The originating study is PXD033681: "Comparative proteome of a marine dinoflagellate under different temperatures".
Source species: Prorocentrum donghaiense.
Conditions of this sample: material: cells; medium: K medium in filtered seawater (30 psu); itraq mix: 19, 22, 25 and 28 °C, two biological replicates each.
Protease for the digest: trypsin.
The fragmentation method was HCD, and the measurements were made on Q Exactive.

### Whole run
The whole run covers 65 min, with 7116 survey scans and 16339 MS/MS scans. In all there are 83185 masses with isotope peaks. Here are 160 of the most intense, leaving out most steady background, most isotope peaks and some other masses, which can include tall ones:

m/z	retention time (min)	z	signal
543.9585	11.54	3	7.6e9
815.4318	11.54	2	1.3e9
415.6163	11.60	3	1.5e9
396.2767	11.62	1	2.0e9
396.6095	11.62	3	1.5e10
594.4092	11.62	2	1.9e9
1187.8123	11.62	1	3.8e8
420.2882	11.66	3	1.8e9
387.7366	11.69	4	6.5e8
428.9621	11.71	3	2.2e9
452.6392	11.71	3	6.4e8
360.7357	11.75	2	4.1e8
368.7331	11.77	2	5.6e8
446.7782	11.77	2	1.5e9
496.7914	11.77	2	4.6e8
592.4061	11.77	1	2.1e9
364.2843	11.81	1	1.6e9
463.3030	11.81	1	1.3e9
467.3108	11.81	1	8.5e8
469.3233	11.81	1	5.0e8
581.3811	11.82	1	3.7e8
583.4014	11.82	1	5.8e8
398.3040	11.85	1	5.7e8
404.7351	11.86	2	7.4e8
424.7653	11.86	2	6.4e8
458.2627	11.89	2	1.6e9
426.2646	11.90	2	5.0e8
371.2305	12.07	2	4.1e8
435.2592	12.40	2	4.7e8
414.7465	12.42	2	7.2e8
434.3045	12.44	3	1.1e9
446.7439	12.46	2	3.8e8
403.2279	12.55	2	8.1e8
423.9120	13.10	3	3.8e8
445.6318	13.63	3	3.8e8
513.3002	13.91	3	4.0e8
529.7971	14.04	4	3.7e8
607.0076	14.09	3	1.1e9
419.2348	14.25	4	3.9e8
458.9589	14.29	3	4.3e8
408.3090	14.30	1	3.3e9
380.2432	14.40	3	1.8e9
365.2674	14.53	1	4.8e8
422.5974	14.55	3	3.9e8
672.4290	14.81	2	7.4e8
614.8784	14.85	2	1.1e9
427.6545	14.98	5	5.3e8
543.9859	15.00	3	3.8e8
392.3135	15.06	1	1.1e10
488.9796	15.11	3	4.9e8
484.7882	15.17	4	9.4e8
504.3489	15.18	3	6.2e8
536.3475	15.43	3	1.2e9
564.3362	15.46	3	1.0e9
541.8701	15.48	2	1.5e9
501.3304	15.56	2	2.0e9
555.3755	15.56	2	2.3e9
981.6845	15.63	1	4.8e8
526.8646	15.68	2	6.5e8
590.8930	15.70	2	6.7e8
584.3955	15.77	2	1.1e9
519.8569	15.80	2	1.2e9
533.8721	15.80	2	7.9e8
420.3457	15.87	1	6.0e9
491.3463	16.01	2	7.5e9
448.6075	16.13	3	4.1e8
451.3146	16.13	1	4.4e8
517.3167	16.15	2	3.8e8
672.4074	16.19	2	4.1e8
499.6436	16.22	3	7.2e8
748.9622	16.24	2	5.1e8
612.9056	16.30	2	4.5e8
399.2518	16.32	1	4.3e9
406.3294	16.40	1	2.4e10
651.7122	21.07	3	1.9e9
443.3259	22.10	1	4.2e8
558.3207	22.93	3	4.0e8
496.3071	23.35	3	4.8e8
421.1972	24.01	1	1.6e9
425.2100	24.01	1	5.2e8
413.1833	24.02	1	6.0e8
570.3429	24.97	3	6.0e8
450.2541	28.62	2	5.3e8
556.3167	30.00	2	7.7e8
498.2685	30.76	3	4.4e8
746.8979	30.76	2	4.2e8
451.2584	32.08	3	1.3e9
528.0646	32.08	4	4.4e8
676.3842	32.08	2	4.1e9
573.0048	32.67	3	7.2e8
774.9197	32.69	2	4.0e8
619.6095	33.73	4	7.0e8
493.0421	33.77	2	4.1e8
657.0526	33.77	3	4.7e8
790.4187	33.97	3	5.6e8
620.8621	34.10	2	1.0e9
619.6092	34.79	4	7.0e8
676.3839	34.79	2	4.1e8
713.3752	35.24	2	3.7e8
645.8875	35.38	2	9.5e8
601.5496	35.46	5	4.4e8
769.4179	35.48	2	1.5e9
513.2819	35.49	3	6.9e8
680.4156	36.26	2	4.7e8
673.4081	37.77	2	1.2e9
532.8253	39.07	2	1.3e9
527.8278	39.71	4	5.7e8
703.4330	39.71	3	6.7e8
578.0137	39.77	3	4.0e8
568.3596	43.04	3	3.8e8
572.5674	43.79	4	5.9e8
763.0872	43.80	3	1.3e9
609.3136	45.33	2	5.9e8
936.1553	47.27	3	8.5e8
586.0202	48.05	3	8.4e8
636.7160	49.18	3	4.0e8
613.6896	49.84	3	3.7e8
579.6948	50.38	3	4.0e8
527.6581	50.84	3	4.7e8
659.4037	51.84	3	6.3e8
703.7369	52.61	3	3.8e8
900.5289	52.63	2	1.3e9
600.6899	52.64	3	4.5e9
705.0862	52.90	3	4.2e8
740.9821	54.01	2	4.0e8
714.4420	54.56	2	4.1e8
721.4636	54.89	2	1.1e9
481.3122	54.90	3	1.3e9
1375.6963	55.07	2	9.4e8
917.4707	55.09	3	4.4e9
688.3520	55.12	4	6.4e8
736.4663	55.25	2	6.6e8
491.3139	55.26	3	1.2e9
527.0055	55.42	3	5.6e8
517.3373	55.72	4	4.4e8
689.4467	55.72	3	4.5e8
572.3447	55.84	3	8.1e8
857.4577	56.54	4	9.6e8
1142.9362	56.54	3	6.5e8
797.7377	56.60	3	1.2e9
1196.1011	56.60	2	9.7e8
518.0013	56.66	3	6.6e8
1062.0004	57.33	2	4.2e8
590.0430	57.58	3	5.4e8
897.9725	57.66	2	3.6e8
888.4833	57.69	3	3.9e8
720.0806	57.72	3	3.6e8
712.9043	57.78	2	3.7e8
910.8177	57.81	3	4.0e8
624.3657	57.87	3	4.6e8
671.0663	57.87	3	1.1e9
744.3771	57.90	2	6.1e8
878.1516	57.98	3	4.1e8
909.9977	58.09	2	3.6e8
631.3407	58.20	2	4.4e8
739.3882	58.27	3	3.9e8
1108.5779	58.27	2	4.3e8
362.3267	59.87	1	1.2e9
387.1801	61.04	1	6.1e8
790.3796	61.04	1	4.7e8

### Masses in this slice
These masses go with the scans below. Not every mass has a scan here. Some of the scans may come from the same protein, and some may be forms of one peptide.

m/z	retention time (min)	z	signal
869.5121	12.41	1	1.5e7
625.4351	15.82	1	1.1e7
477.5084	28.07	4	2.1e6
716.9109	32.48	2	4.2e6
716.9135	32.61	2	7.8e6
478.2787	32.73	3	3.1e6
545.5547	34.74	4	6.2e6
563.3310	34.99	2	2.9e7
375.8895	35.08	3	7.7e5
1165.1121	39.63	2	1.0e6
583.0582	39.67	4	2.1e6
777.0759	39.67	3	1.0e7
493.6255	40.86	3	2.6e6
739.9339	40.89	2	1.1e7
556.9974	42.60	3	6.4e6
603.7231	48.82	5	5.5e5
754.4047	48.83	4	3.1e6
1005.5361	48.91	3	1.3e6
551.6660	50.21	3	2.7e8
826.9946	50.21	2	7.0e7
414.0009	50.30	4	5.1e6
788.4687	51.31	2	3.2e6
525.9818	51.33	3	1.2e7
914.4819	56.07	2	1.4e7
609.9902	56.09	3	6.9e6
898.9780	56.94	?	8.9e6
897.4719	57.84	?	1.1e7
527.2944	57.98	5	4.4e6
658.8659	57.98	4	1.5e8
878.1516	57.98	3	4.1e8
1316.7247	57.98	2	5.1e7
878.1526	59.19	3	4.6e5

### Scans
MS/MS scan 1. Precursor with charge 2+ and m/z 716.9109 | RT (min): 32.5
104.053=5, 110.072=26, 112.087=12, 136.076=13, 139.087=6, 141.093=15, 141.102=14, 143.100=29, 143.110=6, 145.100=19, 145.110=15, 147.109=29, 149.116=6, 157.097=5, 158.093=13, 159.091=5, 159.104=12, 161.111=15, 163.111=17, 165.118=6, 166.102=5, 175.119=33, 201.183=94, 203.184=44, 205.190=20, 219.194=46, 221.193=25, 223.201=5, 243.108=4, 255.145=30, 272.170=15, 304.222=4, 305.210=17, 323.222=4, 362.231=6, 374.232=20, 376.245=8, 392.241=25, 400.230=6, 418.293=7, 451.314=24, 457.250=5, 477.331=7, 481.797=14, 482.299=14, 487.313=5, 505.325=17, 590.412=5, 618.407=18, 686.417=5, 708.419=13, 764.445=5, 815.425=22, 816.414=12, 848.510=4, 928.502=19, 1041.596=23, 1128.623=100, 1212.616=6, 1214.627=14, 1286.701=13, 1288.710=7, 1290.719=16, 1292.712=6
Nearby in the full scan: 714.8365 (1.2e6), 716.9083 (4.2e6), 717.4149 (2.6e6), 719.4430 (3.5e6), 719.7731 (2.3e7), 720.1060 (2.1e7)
Candidates:
1) (+304.21)-SLLVMQGGAPR - 90%
From: EF-hand domain-containing protein (PCOR1329_LOCUS76909, A0ABN9XMU2, Prorocentrum cordatum)
Annotation: 175.119 [y1], 272.170 [y2], 400.230 [y4], 457.250 [y5], 815.425 [y8], 928.502 [y9], 1041.596 [y10], 392.241 [b1], 505.325 [b2], 618.407 [b3], 848.510 [b5], 158.093 [y1-NH3], 255.145 [y2-NH3], 487.313 [b2-H2O], 477.331 [a2], 590.412 [a3], 243.108 [int QGG], 104.053 [imm(M)], 112.087 [imm(R-NH3)], 305.210 [whole tag]

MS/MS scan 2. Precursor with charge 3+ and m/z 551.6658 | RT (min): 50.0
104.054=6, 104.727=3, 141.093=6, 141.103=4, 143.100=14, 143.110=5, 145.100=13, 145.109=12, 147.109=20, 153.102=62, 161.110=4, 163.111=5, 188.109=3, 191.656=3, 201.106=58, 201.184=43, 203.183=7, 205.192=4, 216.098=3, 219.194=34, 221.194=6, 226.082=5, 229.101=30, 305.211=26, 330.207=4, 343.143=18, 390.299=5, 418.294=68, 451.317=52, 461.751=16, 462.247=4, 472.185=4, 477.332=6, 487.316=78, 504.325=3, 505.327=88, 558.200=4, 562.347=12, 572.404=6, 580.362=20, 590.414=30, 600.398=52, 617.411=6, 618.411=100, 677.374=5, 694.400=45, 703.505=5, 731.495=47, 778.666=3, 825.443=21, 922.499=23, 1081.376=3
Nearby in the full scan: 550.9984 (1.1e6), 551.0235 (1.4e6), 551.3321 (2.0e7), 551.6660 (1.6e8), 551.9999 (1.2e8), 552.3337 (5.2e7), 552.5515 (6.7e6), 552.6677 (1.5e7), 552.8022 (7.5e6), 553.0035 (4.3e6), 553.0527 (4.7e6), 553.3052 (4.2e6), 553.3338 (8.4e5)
Candidates:
1) (+304.21)-LSLIPMNEK(+304.21) - 99%
From: Adenosine kinase (PCOR1329_LOCUS45517, A0ABN9U7R5, Prorocentrum cordatum)
Annotation: 451.317 [y1], 580.362 [y2], 694.400 [y3], 825.443 [y4], 922.499 [y5], 461.751 [y5(2+)], 418.294 [b1], 505.327 [b2], 618.411 [b3], 731.495 [b4], 562.347 [y2-H2O], 677.374 [y3-NH3], 487.316 [b2-H2O], 600.398 [b3-H2O], 390.299 [a1], 477.332 [a2], 590.414 [a3], 703.505 [a4], 201.106 [int PM-CO], 229.101 [int PM], 343.143 [int PMN], 472.185 [int PMNE], 104.054 [imm(M)], 305.211 [whole tag]

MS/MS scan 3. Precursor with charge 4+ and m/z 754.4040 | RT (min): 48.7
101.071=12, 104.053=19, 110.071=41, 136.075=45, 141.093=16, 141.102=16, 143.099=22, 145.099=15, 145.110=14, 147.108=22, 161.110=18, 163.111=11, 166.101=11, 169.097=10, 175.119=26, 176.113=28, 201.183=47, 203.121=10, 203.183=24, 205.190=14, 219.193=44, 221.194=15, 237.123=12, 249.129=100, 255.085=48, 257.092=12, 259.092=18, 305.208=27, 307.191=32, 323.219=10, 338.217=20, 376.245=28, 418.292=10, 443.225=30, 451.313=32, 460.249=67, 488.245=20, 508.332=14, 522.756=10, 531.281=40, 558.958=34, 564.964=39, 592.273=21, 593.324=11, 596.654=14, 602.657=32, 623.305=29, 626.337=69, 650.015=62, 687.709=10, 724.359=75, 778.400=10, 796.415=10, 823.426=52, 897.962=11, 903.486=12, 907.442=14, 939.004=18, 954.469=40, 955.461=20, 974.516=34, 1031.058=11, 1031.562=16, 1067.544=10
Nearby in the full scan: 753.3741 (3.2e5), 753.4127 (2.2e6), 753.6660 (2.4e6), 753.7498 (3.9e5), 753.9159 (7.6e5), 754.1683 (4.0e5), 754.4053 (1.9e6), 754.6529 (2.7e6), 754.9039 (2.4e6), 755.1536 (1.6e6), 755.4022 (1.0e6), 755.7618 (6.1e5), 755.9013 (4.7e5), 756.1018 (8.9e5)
Candidates:
1) (+304.21)-ALC(+57.02)EEHK(+304.21)DTLAALMVTYPSTR - 99%
From: Glycine cleavage system P protein (PCOR1329_LOCUS24874, A0ABN9S0G3, Prorocentrum cordatum)
Annotation: 175.119 [y1], 460.249 [y4], 623.305 [y5], 724.359 [y6], 823.426 [y7], 954.469 [y8], 1067.544 [y9], 376.245 [b1], 778.400 [b4], 907.442 [b5], 522.756 [b6(2+)], 796.415 [b8(2+)], 531.281 [b8(3+)], 564.964 [b9(3+)], 903.486 [b10(2+)], 602.657 [b10(3+)], 939.004 [b11(2+)], 626.337 [b11(3+)], 974.516 [b12(2+)], 650.015 [b12(3+)], 1031.058 [b13(2+)], 687.709 [b13(3+)], 443.225 [y4-NH3], 259.092 [int EE], 104.053 [imm(M)], 110.071 [imm(H)], 136.075 [imm(Y)], 305.208 [whole tag], 1031.562 [b13(2+) iso1]

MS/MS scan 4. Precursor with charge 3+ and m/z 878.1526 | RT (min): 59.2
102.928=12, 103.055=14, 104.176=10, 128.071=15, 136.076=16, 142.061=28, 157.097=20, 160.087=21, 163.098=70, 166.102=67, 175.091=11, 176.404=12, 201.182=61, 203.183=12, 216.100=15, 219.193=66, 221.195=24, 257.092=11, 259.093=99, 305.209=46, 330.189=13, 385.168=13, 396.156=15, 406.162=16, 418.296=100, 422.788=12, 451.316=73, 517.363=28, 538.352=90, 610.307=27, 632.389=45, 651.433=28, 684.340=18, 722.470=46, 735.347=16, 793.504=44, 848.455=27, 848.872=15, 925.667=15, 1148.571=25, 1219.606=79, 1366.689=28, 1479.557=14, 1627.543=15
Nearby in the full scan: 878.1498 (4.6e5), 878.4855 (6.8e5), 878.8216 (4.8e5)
Candidates:
1) (+304.21)-IVDTN(+0.98)GAGDAFVGGFLAALSK(+304.21) - 98%
From: Adenosine kinase (PCOR1329_LOCUS45517, A0ABN9U7R5, Prorocentrum cordatum)
Annotation: 451.316 [y1], 538.352 [y2], 651.433 [y3], 722.470 [y4], 793.504 [y5], 418.296 [b1], 517.363 [b2], 632.389 [b3], 848.455 [b5], 1148.571 [b9], 1219.606 [b10], 1366.689 [b11], 157.097 [int VG], 305.209 [whole tag]

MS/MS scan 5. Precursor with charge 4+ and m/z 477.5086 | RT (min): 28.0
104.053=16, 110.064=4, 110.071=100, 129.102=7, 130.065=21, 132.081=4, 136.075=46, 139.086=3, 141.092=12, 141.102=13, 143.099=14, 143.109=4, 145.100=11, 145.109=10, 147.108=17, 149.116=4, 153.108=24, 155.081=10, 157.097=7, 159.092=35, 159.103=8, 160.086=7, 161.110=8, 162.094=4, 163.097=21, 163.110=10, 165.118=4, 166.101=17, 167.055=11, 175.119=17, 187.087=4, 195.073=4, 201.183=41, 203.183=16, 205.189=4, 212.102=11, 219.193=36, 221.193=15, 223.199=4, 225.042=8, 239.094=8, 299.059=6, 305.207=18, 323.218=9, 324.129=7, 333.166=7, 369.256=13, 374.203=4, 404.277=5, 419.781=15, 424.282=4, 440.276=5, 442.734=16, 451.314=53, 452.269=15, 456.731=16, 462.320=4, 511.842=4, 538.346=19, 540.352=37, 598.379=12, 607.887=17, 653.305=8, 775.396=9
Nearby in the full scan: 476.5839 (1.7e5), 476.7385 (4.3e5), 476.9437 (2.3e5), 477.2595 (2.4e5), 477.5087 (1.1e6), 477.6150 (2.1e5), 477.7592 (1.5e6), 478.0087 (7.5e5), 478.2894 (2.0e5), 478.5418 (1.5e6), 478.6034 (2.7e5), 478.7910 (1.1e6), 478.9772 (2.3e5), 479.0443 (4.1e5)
Candidates:
1) (+304.21)-FHGEHPGGWFK(+304.21) - 30%
From: Aminotransferase class I/classII large domain-containing protein (PCOR1329_LOCUS25063, A0ABN9RZS3, Prorocentrum cordatum), if the peptide is right
Annotation: 451.314 [y1], 598.379 [y2], 775.396 [b4], 456.731 [b5(2+)], 424.282 [a1], 212.102 [int PGG], 324.129 [int HGE], 110.071 [imm(H)], 159.092 [imm(W)]

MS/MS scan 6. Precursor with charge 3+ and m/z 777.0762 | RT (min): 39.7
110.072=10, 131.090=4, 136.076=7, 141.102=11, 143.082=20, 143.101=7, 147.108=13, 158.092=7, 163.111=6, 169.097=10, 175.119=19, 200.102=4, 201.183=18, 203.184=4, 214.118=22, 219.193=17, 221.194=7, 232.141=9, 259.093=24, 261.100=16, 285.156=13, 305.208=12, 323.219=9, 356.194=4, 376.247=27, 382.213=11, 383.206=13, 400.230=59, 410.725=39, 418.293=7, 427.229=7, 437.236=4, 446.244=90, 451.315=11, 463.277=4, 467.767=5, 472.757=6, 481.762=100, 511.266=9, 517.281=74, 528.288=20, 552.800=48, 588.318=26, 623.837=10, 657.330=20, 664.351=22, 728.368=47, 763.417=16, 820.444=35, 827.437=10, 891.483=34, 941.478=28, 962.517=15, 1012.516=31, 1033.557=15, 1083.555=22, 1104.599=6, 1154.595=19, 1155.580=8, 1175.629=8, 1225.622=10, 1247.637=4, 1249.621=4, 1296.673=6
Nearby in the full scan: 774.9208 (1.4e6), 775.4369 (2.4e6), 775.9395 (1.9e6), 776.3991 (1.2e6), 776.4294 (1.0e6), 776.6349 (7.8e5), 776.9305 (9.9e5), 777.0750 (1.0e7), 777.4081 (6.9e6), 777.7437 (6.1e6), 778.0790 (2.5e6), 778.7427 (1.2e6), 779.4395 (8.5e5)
Candidates:
1) (+304.21)-ASSGGVGAAAAAAAANVAEQPAGR - 99%
From: PWI domain-containing protein (PCOR1329_LOCUS46702, A0ABN9UAF0, Prorocentrum cordatum)
Annotation: 175.119 [y1], 232.141 [y2], 400.230 [y4], 528.288 [y5], 657.330 [y6], 728.368 [y7], 827.437 [y8], 941.478 [y9], 1012.516 [y10], 1083.555 [y11], 1154.595 [y12], 1225.622 [y13], 1296.673 [y14], 376.247 [b1], 463.277 [b2], 664.351 [b5], 763.417 [b6], 820.444 [b7], 891.483 [b8], 962.517 [b9], 1033.557 [b10], 1104.599 [b11], 1175.629 [b12], 158.092 [y1-NH3], 383.206 [y4-NH3], 511.266 [y5-NH3], 141.102 [int PA-CO], 143.082 [int AA], 169.097 [int PA], 200.102 [int GAA], 214.118 [int NV], 285.156 [int ANV], 356.194 [int AANV]

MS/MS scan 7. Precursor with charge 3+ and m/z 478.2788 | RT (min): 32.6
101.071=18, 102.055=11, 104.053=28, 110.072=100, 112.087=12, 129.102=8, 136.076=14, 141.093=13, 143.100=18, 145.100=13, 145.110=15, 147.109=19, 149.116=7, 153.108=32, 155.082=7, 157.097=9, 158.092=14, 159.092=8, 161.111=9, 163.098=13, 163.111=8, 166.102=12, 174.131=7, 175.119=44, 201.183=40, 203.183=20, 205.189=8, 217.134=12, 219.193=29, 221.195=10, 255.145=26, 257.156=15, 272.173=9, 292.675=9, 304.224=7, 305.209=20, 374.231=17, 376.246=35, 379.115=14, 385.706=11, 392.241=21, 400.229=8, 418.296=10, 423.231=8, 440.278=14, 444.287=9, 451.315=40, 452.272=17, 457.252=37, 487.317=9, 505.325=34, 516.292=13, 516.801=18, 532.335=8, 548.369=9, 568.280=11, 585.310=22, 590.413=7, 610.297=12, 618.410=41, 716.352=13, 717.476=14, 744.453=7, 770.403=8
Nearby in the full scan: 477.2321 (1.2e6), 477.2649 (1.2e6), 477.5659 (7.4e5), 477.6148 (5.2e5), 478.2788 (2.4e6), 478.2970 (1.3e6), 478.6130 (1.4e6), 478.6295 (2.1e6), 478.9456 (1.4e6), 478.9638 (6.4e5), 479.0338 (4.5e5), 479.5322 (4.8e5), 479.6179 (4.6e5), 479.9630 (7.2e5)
Same neutral mass as scan 1, in a different charge state and at about the same time. Shared peaks include that scan's b1, b2, b3, y1, y2, y4 and y5.
Candidates:
1) (+304.21)-SLLVMQGGAPR - 99%
From: EF-hand domain-containing protein (PCOR1329_LOCUS76909, A0ABN9XMU2, Prorocentrum cordatum)
Annotation: 175.119 [y1], 272.173 [y2], 400.229 [y4], 457.252 [y5], 585.310 [y6], 716.352 [y7], 392.241 [b1], 505.325 [b2], 618.410 [b3], 717.476 [b4], 158.092 [y1-NH3], 255.145 [y2-NH3], 568.280 [y6-NH3], 487.317 [b2-H2O], 590.413 [a3], 101.071 [imm(Q)], 104.053 [imm(M)], 112.087 [imm(R-NH3)], 305.209 [whole tag]

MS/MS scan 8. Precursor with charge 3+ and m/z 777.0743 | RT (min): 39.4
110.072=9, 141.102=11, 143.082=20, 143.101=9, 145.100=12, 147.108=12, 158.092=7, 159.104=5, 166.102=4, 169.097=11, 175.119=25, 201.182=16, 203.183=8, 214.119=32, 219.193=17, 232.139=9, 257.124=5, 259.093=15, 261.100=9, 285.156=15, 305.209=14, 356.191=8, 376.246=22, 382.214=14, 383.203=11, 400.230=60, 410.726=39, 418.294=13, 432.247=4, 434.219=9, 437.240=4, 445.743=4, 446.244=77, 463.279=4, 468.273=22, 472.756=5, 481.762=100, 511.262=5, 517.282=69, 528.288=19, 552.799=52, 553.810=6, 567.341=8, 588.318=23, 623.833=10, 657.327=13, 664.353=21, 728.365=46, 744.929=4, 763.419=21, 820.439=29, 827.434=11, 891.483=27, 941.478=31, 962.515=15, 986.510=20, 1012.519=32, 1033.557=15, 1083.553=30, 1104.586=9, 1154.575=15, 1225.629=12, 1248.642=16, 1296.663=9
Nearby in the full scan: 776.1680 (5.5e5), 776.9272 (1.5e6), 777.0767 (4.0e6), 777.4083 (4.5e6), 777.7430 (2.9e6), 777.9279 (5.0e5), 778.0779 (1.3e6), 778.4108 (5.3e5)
Same precursor as scan 6 and at about the same time. Recurring here: that scan's y7, y8, y9, y10, y11, y12, y13 and y14.
Candidates:
1) (+304.21)-ASSGGVGAAAAAAAANVAEQPAGR - 99%
From: PWI domain-containing protein (PCOR1329_LOCUS46702, A0ABN9UAF0, Prorocentrum cordatum)
Annotation: 175.119 [y1], 232.139 [y2], 400.230 [y4], 528.288 [y5], 657.327 [y6], 728.365 [y7], 827.434 [y8], 941.478 [y9], 1012.519 [y10], 1083.553 [y11], 1154.575 [y12], 1225.629 [y13], 1296.663 [y14], 376.246 [b1], 463.279 [b2], 664.353 [b5], 763.419 [b6], 820.439 [b7], 891.483 [b8], 962.515 [b9], 1033.557 [b10], 1104.586 [b11], 158.092 [y1-NH3], 383.203 [y4-NH3], 511.262 [y5-NH3], 141.102 [int PA-CO], 143.082 [int AA], 169.097 [int PA], 214.119 [int NV], 257.124 [int AAN], 285.156 [int ANV], 356.191 [int AANV], 305.209 [whole tag]

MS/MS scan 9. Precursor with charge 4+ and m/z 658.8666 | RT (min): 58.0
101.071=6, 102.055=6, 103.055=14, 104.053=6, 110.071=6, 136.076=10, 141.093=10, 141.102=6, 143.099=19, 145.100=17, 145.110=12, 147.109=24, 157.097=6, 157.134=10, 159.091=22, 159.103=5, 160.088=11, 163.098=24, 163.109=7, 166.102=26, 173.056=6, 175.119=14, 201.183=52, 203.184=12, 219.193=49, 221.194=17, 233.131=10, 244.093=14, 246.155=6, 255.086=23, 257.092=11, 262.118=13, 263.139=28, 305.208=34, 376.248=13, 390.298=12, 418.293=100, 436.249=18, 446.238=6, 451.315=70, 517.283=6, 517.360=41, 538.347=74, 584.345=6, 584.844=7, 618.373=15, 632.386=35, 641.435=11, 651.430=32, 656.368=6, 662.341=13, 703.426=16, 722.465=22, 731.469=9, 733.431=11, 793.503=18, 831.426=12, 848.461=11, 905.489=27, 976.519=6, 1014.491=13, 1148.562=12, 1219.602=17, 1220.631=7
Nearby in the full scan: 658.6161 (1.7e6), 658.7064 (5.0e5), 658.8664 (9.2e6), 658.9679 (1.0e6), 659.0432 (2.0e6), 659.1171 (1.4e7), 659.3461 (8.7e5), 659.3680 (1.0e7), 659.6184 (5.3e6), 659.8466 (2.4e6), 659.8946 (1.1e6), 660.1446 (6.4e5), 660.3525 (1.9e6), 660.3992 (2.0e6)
The same neutral mass as scan 4, in a different charge state. The peaks in common include that scan's b5, b9, b10, y1, y2, y3, y4 and y5.
Candidates:
1) (+304.21)-IVDTN(+0.98)GAGDAFVGGFLAALSK(+304.21) - 99%
From: Adenosine kinase (PCOR1329_LOCUS45517, A0ABN9U7R5, Prorocentrum cordatum)
Annotation: 451.315 [y1], 538.347 [y2], 651.430 [y3], 722.465 [y4], 793.503 [y5], 584.345 [y9(2+)], 418.293 [b1], 517.360 [b2], 632.386 [b3], 733.431 [b4], 848.461 [b5], 905.489 [b6], 976.519 [b7], 1148.562 [b9], 1219.602 [b10], 831.426 [b5-NH3], 390.298 [a1], 157.097 [int VG], 173.056 [int N(+0.98)G], 244.093 [int N(+0.98)GA], 262.118 [int GGF], 305.208 [whole tag], 584.844 [y9(2+) iso1]

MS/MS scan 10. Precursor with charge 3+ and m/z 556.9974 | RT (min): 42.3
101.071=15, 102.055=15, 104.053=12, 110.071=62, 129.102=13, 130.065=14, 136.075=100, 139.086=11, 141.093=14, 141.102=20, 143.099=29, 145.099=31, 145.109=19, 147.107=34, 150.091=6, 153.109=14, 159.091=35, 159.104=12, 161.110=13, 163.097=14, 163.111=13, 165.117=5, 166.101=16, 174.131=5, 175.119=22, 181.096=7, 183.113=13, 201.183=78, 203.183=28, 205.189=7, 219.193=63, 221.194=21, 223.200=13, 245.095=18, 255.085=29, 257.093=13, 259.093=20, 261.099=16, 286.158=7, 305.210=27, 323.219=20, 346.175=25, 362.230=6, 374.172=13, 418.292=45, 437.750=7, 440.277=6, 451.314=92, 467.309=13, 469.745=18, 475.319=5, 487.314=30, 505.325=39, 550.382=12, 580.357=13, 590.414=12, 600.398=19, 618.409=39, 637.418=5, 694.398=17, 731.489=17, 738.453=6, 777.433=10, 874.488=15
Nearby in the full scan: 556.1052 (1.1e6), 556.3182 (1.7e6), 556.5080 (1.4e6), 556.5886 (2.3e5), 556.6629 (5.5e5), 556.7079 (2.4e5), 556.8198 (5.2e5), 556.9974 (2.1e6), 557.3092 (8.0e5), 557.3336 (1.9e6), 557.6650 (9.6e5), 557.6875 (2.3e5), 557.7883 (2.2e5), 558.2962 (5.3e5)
Against scan 2, this peptide measures about 15.99 Da heavier. Shared peaks include scan 2's b1, b2, b3, b4, y1, y2 and y3. Shifted by that mass, divided by the ion's charge: that scan's y5(2+) to 469.745.
Candidates:
1) (+304.21)-LSLIPM(+15.99)NEK(+304.21) - 95%
From: Adenosine kinase (PCOR1329_LOCUS45517, A0ABN9U7R5, Prorocentrum cordatum)
Annotation: 451.314 [y1], 580.357 [y2], 694.398 [y3], 469.745 [y5(2+)], 418.292 [b1], 505.325 [b2], 618.409 [b3], 731.489 [b4], 777.433 [y4-CH4SO], 874.488 [y5-CH4SO], 437.750 [y5-CH4SO(2+)], 487.314 [b2-H2O], 600.398 [b3-H2O], 590.414 [a3], 102.055 [imm(E)], 104.053 [imm(M)], 305.210 [whole tag]

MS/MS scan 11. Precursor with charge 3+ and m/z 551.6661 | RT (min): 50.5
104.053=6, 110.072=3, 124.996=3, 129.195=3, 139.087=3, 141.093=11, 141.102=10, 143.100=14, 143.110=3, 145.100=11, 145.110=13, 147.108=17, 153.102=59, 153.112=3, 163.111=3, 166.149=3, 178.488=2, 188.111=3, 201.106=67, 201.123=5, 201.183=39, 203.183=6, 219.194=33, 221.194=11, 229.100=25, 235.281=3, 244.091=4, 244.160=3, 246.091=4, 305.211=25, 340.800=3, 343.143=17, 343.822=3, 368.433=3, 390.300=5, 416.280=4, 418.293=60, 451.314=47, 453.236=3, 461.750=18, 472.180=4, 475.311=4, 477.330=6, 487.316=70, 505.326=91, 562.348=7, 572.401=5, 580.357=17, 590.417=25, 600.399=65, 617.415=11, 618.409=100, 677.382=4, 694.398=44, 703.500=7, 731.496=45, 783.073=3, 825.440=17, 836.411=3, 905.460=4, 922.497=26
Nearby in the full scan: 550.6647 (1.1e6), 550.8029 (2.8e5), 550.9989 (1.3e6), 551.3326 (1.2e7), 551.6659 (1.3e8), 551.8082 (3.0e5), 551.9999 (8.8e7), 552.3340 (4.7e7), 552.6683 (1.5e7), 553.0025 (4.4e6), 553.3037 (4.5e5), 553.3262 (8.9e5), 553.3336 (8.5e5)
The same precursor as scan 2. Recurring here: that scan's b3, b4, y1, y2, y3, y4, y5 and y5(2+).
Candidates:
1) (+304.21)-LSLIPMNEK(+304.21) - 99%
From: Adenosine kinase (PCOR1329_LOCUS45517, A0ABN9U7R5, Prorocentrum cordatum)
Annotation: 451.314 [y1], 580.357 [y2], 694.398 [y3], 825.440 [y4], 922.497 [y5], 461.750 [y5(2+)], 418.293 [b1], 505.326 [b2], 618.409 [b3], 731.496 [b4], 562.348 [y2-H2O], 905.460 [y5-NH3], 453.236 [y5-NH3(2+)], 487.316 [b2-H2O], 600.399 [b3-H2O], 390.300 [a1], 477.330 [a2], 590.417 [a3], 703.500 [a4], 201.106 [int PM-CO], 201.123 [int SL], 229.100 [int PM], 244.091 [int NE], 246.091 [int MN], 343.143 [int PMN], 472.180 [int PMNE], 104.053 [imm(M)], 305.211 [whole tag]

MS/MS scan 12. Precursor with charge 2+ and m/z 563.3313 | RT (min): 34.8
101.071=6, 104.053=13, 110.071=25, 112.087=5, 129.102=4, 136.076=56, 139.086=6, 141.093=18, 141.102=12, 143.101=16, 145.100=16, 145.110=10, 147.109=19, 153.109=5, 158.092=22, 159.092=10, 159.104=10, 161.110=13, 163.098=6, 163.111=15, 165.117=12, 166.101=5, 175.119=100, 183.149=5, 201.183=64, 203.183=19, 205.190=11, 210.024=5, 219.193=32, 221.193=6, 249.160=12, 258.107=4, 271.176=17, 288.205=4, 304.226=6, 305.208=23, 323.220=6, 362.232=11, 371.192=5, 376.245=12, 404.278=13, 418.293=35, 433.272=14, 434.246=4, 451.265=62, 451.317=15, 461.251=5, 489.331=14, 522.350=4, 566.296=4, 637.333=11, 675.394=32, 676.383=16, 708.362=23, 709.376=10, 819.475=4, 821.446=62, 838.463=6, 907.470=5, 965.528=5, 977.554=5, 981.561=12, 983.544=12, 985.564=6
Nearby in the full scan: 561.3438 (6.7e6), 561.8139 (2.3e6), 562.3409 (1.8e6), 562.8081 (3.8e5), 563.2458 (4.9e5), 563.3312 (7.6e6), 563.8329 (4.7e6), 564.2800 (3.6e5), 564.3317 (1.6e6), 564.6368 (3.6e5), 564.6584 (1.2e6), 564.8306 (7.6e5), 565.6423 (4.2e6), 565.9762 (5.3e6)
Candidates:
1) (+304.21)-LAADYLR - 98%
From: RNA helicase (PCOR1329_LOCUS25899, A0ABN9S3Y9, Prorocentrum cordatum)
Annotation: 175.119 [y1], 288.205 [y2], 451.265 [y3], 566.296 [y4], 637.333 [y5], 708.362 [y6], 418.293 [b1], 489.331 [b2], 675.394 [b4], 838.463 [b5], 158.092 [y1-NH3], 271.176 [y2-NH3], 434.246 [y3-NH3], 258.107 [int AAD], 112.087 [imm(R-NH3)], 136.076 [imm(Y)]

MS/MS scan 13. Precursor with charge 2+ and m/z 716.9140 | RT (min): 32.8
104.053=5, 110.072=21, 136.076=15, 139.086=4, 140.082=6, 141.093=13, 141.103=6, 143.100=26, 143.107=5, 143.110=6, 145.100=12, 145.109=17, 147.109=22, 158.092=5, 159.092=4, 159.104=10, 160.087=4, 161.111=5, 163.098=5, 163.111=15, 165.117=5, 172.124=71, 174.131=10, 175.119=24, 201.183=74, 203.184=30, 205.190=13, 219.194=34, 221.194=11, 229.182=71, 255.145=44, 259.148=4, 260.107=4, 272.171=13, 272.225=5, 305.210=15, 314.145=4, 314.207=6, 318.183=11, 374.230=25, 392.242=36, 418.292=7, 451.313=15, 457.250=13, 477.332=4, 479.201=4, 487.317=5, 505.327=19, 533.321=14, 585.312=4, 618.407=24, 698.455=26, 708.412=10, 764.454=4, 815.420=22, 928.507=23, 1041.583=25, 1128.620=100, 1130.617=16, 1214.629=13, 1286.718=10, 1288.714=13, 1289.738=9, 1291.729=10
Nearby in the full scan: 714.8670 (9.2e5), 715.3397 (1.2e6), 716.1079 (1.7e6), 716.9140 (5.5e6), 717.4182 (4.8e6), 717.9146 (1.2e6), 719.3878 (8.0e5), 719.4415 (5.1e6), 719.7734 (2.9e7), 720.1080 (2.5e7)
Same neutral mass as scan 7, in a different charge state and at about the same time. Recurring here: scan 7's b1, b2, b3, y1, y2, y5 and y6.
Candidates:
1) (+304.21)-SLLVMQGGAPR - 99%
From: EF-hand domain-containing protein (PCOR1329_LOCUS76909, A0ABN9XMU2, Prorocentrum cordatum)
Annotation: 175.119 [y1], 272.171 [y2], 457.250 [y5], 585.312 [y6], 815.420 [y8], 928.507 [y9], 1041.583 [y10], 392.242 [b1], 505.327 [b2], 618.407 [b3], 158.092 [y1-NH3], 255.145 [y2-NH3], 487.317 [b2-H2O], 477.332 [a2], 708.412 [precursor-NH3(2+)], 314.145 [int QGGA], 104.053 [imm(M)], 305.210 [whole tag]

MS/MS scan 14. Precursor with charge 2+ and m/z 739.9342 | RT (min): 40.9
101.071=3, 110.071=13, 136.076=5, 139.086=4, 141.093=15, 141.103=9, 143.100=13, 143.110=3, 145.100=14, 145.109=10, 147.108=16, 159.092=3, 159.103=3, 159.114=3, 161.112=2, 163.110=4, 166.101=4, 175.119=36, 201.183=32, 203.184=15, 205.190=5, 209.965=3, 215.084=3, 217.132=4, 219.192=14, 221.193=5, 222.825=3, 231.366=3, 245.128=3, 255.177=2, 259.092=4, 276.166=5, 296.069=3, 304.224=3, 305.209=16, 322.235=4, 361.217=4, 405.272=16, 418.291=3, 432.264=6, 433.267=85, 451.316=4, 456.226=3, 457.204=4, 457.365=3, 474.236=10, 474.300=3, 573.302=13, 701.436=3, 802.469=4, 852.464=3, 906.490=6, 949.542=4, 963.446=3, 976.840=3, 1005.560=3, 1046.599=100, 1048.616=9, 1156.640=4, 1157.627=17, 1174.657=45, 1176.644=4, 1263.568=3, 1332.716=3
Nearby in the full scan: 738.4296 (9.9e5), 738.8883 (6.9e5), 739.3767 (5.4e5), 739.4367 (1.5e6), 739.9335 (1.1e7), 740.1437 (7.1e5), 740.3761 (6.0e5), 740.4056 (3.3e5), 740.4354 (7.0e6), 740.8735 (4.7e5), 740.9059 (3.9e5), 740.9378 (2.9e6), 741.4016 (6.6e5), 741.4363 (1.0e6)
Candidates:
1) (+304.21)-QPFTQVISVR - 95%
From: OBG-type G domain-containing protein (PCOR1329_LOCUS27731, A0ABN9S9G1, Prorocentrum cordatum)
Annotation: 175.119 [y1], 361.217 [y3], 474.300 [y4], 701.436 [y6], 802.469 [y7], 949.542 [y8], 1046.599 [y9], 433.267 [b1], 906.490 [b5], 1005.560 [b6], 405.272 [a1], 217.132 [int PF-CO], 245.128 [int PF], 573.302 [int PFTQV], 101.071 [imm(Q)], 305.209 [whole tag]

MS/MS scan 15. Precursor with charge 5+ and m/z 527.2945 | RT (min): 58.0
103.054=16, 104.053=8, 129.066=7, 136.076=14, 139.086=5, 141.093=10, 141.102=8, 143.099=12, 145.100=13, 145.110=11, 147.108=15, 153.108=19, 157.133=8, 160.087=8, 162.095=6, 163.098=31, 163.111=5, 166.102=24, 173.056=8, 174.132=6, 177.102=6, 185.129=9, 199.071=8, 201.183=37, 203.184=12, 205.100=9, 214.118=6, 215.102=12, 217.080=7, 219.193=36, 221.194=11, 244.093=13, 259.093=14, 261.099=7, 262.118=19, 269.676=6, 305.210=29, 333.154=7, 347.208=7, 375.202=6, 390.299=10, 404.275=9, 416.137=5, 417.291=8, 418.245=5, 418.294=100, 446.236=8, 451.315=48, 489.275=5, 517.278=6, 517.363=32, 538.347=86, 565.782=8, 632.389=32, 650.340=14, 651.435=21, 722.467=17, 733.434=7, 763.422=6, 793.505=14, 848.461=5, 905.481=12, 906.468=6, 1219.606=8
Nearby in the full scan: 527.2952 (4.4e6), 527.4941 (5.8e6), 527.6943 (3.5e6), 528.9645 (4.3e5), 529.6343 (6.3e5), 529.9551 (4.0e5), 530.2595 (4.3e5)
Same neutral mass as scan 4, at another charge. The peaks in common include scan 4's b3, b5, b10, y1, y2, y3, y4 and y5.
Candidates:
1) (+304.21)-IVDTN(+0.98)GAGDAFVGGFLAALSK(+304.21) - 99%
From: Adenosine kinase (PCOR1329_LOCUS45517, A0ABN9U7R5, Prorocentrum cordatum)
Annotation: 451.315 [y1], 538.347 [y2], 269.676 [y2(2+)], 651.435 [y3], 722.467 [y4], 793.505 [y5], 418.294 [b1], 517.363 [b2], 632.389 [b3], 733.434 [b4], 848.461 [b5], 905.481 [b6], 1219.606 [b10], 390.299 [a1], 129.066 [int GA], 157.133 [int LA-CO], 173.056 [int N(+0.98)G], 185.129 [int LA], 199.071 [int DT-H2O], 214.118 [int VGG], 215.102 [int VD], 217.080 [int DT], 244.093 [int N(+0.98)GA], 262.118 [int GGF], 375.202 [int AFVG], 305.210 [whole tag]

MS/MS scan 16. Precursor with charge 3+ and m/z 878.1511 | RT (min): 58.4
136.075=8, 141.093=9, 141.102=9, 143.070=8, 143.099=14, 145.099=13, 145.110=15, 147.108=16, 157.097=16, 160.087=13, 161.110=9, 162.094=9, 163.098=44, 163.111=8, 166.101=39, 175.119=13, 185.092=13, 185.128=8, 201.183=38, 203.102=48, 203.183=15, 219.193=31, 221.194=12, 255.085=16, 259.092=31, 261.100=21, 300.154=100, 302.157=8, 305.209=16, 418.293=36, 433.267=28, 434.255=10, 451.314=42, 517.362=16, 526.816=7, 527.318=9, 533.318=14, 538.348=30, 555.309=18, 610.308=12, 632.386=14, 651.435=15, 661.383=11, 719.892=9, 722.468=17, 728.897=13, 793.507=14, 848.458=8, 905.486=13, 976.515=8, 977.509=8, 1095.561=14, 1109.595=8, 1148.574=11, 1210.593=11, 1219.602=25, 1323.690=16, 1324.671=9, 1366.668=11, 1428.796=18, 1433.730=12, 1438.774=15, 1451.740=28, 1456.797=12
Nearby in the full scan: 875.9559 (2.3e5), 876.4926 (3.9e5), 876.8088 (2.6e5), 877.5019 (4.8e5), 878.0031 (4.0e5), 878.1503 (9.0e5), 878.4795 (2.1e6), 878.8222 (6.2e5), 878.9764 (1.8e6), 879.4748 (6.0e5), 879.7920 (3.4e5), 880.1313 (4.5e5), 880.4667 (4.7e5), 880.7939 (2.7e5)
The same precursor as scan 4. Recurring here: that scan's b9, b10, b11, y1, y2, y3, y4 and y5.
Candidates:
1) (+304.21)-IVDTN(+0.98)GAGDAFVGGFLAALSK(+304.21) - 98%
From: Adenosine kinase (PCOR1329_LOCUS45517, A0ABN9U7R5, Prorocentrum cordatum)
Annotation: 451.314 [y1], 538.348 [y2], 651.435 [y3], 722.468 [y4], 793.507 [y5], 418.293 [b1], 517.362 [b2], 632.386 [b3], 848.458 [b5], 905.486 [b6], 976.515 [b7], 1148.574 [b9], 1219.602 [b10], 1366.668 [b11], 305.209 [whole tag]

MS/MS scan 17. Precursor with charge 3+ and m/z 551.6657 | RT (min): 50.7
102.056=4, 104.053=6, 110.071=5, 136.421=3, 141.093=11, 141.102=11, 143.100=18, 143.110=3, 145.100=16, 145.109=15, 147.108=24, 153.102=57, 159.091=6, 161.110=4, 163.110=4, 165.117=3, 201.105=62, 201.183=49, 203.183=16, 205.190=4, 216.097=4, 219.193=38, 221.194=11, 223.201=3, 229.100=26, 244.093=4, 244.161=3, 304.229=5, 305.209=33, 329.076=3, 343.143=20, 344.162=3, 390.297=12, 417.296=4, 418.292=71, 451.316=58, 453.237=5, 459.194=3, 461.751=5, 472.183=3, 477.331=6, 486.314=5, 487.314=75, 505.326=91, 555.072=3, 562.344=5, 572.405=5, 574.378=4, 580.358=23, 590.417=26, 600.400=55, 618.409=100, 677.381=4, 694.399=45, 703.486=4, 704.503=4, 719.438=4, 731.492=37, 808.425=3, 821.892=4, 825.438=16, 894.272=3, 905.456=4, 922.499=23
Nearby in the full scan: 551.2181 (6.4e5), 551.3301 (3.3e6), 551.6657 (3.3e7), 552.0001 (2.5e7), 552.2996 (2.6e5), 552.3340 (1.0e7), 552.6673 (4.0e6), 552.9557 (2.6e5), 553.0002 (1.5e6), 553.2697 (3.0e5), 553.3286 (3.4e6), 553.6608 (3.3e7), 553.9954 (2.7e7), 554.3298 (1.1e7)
The same precursor as scan 2. The peaks in common include that scan's b3, b4, y1, y2, y3, y4, y5 and y5(2+).
Candidates:
1) (+304.21)-LSLIPMNEK(+304.21) - 99%
From: Adenosine kinase (PCOR1329_LOCUS45517, A0ABN9U7R5, Prorocentrum cordatum)
Annotation: 451.316 [y1], 580.358 [y2], 694.399 [y3], 825.438 [y4], 922.499 [y5], 461.751 [y5(2+)], 418.292 [b1], 505.326 [b2], 618.409 [b3], 731.492 [b4], 562.344 [y2-H2O], 453.237 [y5-NH3(2+)], 487.314 [b2-H2O], 600.400 [b3-H2O], 390.297 [a1], 477.331 [a2], 590.417 [a3], 201.105 [int PM-CO], 216.097 [int NE-CO], 229.100 [int PM], 244.093 [int NE], 343.143 [int PMN], 472.183 [int PMNE], 102.056 [imm(E)], 104.053 [imm(M)], 305.209 [whole tag]

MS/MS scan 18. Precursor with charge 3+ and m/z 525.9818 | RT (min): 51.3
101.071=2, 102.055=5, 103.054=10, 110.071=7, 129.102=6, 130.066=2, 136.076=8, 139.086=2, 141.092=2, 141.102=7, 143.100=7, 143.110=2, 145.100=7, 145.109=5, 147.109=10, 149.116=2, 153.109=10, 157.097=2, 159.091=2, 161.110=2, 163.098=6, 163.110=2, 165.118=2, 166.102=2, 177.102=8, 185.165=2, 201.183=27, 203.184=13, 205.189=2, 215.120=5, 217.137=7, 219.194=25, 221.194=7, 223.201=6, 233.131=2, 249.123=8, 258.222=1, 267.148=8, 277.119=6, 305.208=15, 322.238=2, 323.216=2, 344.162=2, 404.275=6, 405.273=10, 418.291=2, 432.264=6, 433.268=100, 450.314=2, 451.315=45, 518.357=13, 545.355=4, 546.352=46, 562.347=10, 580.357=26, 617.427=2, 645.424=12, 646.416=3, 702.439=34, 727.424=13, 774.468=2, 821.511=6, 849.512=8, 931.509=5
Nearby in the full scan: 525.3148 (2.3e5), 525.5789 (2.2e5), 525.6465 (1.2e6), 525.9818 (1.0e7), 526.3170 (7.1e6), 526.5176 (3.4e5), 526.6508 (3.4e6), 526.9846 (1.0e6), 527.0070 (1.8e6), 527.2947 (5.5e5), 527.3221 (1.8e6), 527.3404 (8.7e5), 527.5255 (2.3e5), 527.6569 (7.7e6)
Candidates:
1) (+304.21)-QIVGFFEK(+304.21) - 99%
From: Phosphoglycerate dehydrogenase (PCOR1329_LOCUS42855, A0ABN9TVY6, Prorocentrum cordatum)
Annotation: 451.315 [y1], 580.357 [y2], 727.424 [y3], 931.509 [y5], 433.268 [b1], 546.352 [b2], 645.424 [b3], 702.439 [b4], 849.512 [b5], 562.347 [y2-H2O], 405.273 [a1], 518.357 [a2], 617.427 [a3], 821.511 [a5], 129.102 [int VG-CO], 157.097 [int VG], 101.071 [imm(Q)], 102.055 [imm(E)], 305.208 [whole tag]

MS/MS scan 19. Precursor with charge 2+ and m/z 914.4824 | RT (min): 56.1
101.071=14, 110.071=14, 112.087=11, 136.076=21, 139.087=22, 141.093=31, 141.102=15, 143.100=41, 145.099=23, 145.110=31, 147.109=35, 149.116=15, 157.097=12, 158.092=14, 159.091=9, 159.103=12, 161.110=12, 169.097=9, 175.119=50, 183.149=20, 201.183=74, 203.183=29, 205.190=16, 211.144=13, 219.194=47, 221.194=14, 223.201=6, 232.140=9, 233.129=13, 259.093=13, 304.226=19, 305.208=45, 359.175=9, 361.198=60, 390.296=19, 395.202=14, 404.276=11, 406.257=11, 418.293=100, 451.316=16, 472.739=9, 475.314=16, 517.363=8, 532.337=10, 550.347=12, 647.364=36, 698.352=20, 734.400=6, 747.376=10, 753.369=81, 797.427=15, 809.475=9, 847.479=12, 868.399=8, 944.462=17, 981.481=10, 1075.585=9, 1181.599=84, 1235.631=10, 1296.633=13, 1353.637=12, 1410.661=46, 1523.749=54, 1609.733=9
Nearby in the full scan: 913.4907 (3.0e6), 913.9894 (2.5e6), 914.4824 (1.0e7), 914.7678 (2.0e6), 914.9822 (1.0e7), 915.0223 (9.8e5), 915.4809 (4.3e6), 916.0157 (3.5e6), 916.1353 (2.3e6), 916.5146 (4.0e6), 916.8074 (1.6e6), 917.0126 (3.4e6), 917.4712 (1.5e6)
Candidates:
1) (+304.21)-LGGN(+0.98)SLLDC(+57.02)VVYGR - 99%
From: FAD-dependent oxidoreductase 2 FAD-binding domain-containing protein (PCOR1329_LOCUS34985, A0ABN9T2R5, Prorocentrum cordatum)
Annotation: 175.119 [y1], 232.140 [y2], 395.202 [y3], 753.369 [y6], 868.399 [y7], 981.481 [y8], 1181.599 [y10], 1296.633 [y11], 1353.637 [y12], 1410.661 [y13], 418.293 [b1], 475.314 [b2], 532.337 [b3], 647.364 [b4], 734.400 [b5], 847.479 [b6], 1075.585 [b8], 1235.631 [b9], 158.092 [y1-NH3], 390.296 [a1], 359.175 [int C(+57.02)VV], 112.087 [imm(R-NH3)], 136.076 [imm(Y)]

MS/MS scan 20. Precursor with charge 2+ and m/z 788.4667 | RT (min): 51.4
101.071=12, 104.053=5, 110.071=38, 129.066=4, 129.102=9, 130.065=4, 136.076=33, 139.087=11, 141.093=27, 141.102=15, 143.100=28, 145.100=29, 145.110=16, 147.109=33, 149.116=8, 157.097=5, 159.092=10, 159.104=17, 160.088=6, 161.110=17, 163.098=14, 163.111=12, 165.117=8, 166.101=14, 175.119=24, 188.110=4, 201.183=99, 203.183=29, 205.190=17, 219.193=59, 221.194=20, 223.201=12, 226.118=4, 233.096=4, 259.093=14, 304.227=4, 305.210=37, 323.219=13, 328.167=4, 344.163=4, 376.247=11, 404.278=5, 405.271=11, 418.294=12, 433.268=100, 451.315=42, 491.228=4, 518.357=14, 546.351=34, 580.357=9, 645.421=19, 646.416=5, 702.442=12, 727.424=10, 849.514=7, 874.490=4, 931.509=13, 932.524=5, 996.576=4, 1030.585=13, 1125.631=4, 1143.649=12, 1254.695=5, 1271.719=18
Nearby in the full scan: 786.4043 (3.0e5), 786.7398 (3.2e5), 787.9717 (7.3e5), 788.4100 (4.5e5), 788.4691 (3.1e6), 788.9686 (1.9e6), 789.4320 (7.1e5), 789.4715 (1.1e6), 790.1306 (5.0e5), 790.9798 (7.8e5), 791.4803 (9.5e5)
Same neutral mass as scan 18, in a different charge state and at about the same time. Recurring here: scan 18's b2, b3, b4, b5, y1, y2, y3 and y5.
Candidates:
1) (+304.21)-QIVGFFEK(+304.21) - 99%
From: Phosphoglycerate dehydrogenase (PCOR1329_LOCUS42855, A0ABN9TVY6, Prorocentrum cordatum)
Annotation: 451.315 [y1], 580.357 [y2], 727.424 [y3], 874.490 [y4], 931.509 [y5], 1030.585 [y6], 1143.649 [y7], 433.268 [b1], 546.351 [b2], 645.421 [b3], 702.442 [b4], 849.514 [b5], 996.576 [b6], 1125.631 [b7], 405.271 [a1], 518.357 [a2], 101.071 [imm(Q)], 305.210 [whole tag]

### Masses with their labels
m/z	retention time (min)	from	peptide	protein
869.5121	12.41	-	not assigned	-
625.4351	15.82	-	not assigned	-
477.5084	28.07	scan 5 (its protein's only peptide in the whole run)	(+304.21)-FHGEHPGGWFK(+304.21) (only a guess)	Aminotransferase class I/classII large domain-containing protein (A0ABN9RZS3), if the peptide is right (rests on one peptide)
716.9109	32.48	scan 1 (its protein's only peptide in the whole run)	(+304.21)-SLLVMQGGAPR	EF-hand domain-containing protein (A0ABN9XMU2) (rests on one peptide)
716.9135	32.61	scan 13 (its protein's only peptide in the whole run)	(+304.21)-SLLVMQGGAPR	EF-hand domain-containing protein (A0ABN9XMU2) (rests on one peptide)
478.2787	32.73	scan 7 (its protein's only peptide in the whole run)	(+304.21)-SLLVMQGGAPR	EF-hand domain-containing protein (A0ABN9XMU2) (rests on one peptide)
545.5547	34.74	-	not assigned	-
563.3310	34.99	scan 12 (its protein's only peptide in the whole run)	(+304.21)-LAADYLR	RNA helicase (A0ABN9S3Y9) (rests on one peptide)
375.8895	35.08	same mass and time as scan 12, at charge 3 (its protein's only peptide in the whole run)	(+304.21)-LAADYLR	RNA helicase (A0ABN9S3Y9) (rests on one peptide)
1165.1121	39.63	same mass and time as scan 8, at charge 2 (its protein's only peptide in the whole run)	(+304.21)-ASSGGVGAAAAAAAANVAEQPAGR	PWI domain-containing protein (A0ABN9UAF0) (rests on one peptide)
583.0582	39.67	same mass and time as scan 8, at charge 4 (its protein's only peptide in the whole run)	(+304.21)-ASSGGVGAAAAAAAANVAEQPAGR	PWI domain-containing protein (A0ABN9UAF0) (rests on one peptide)
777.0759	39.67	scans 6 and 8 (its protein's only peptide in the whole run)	(+304.21)-ASSGGVGAAAAAAAANVAEQPAGR	PWI domain-containing protein (A0ABN9UAF0) (rests on one peptide)
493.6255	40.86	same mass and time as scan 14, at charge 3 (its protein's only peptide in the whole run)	(+304.21)-QPFTQVISVR	OBG-type G domain-containing protein (A0ABN9S9G1) (rests on one peptide)
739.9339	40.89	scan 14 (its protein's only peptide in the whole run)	(+304.21)-QPFTQVISVR	OBG-type G domain-containing protein (A0ABN9S9G1) (rests on one peptide)
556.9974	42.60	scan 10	(+304.21)-LSLIPM(+15.99)NEK(+304.21)	Adenosine kinase (A0ABN9U7R5)
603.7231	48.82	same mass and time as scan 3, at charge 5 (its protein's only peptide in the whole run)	(+304.21)-ALC(+57.02)EEHK(+304.21)DTLAALMVTYPSTR	Glycine cleavage system P protein (A0ABN9S0G3) (rests on one peptide)
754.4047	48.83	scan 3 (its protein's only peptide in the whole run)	(+304.21)-ALC(+57.02)EEHK(+304.21)DTLAALMVTYPSTR	Glycine cleavage system P protein (A0ABN9S0G3) (rests on one peptide)
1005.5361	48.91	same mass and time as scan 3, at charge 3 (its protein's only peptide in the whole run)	(+304.21)-ALC(+57.02)EEHK(+304.21)DTLAALMVTYPSTR	Glycine cleavage system P protein (A0ABN9S0G3) (rests on one peptide)
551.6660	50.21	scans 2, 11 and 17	(+304.21)-LSLIPMNEK(+304.21)	Adenosine kinase (A0ABN9U7R5)
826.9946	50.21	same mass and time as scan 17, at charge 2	(+304.21)-LSLIPMNEK(+304.21)	Adenosine kinase (A0ABN9U7R5)
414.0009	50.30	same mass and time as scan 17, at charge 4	(+304.21)-LSLIPMNEK(+304.21)	Adenosine kinase (A0ABN9U7R5)
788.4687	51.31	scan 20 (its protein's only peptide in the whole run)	(+304.21)-QIVGFFEK(+304.21)	Phosphoglycerate dehydrogenase (A0ABN9TVY6) (rests on one peptide)
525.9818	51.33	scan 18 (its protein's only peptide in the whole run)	(+304.21)-QIVGFFEK(+304.21)	Phosphoglycerate dehydrogenase (A0ABN9TVY6) (rests on one peptide)
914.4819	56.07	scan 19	(+304.21)-LGGN(+0.98)SLLDC(+57.02)VVYGR	FAD-dependent oxidoreductase 2 FAD-binding domain-containing protein (A0ABN9T2R5)
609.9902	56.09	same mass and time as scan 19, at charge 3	(+304.21)-LGGN(+0.98)SLLDC(+57.02)VVYGR	FAD-dependent oxidoreductase 2 FAD-binding domain-containing protein (A0ABN9T2R5)
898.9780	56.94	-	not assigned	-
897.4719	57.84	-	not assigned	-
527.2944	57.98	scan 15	(+304.21)-IVDTN(+0.98)GAGDAFVGGFLAALSK(+304.21)	Adenosine kinase (A0ABN9U7R5)
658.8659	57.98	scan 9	(+304.21)-IVDTN(+0.98)GAGDAFVGGFLAALSK(+304.21)	Adenosine kinase (A0ABN9U7R5)
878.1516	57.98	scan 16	(+304.21)-IVDTN(+0.98)GAGDAFVGGFLAALSK(+304.21)	Adenosine kinase (A0ABN9U7R5)
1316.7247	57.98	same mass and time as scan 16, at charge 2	(+304.21)-IVDTN(+0.98)GAGDAFVGGFLAALSK(+304.21)	Adenosine kinase (A0ABN9U7R5)
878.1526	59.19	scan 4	(+304.21)-IVDTN(+0.98)GAGDAFVGGFLAALSK(+304.21)	Adenosine kinase (A0ABN9U7R5)

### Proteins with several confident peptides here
- Scans 2, 4, 9, 10, 11, 15, 16 and 17: 2 peptides of Adenosine kinase (PCOR1329_LOCUS45517, A0ABN9U7R5, Prorocentrum cordatum). These scans cover residues 243-251 and 290-310 of its 344 residues.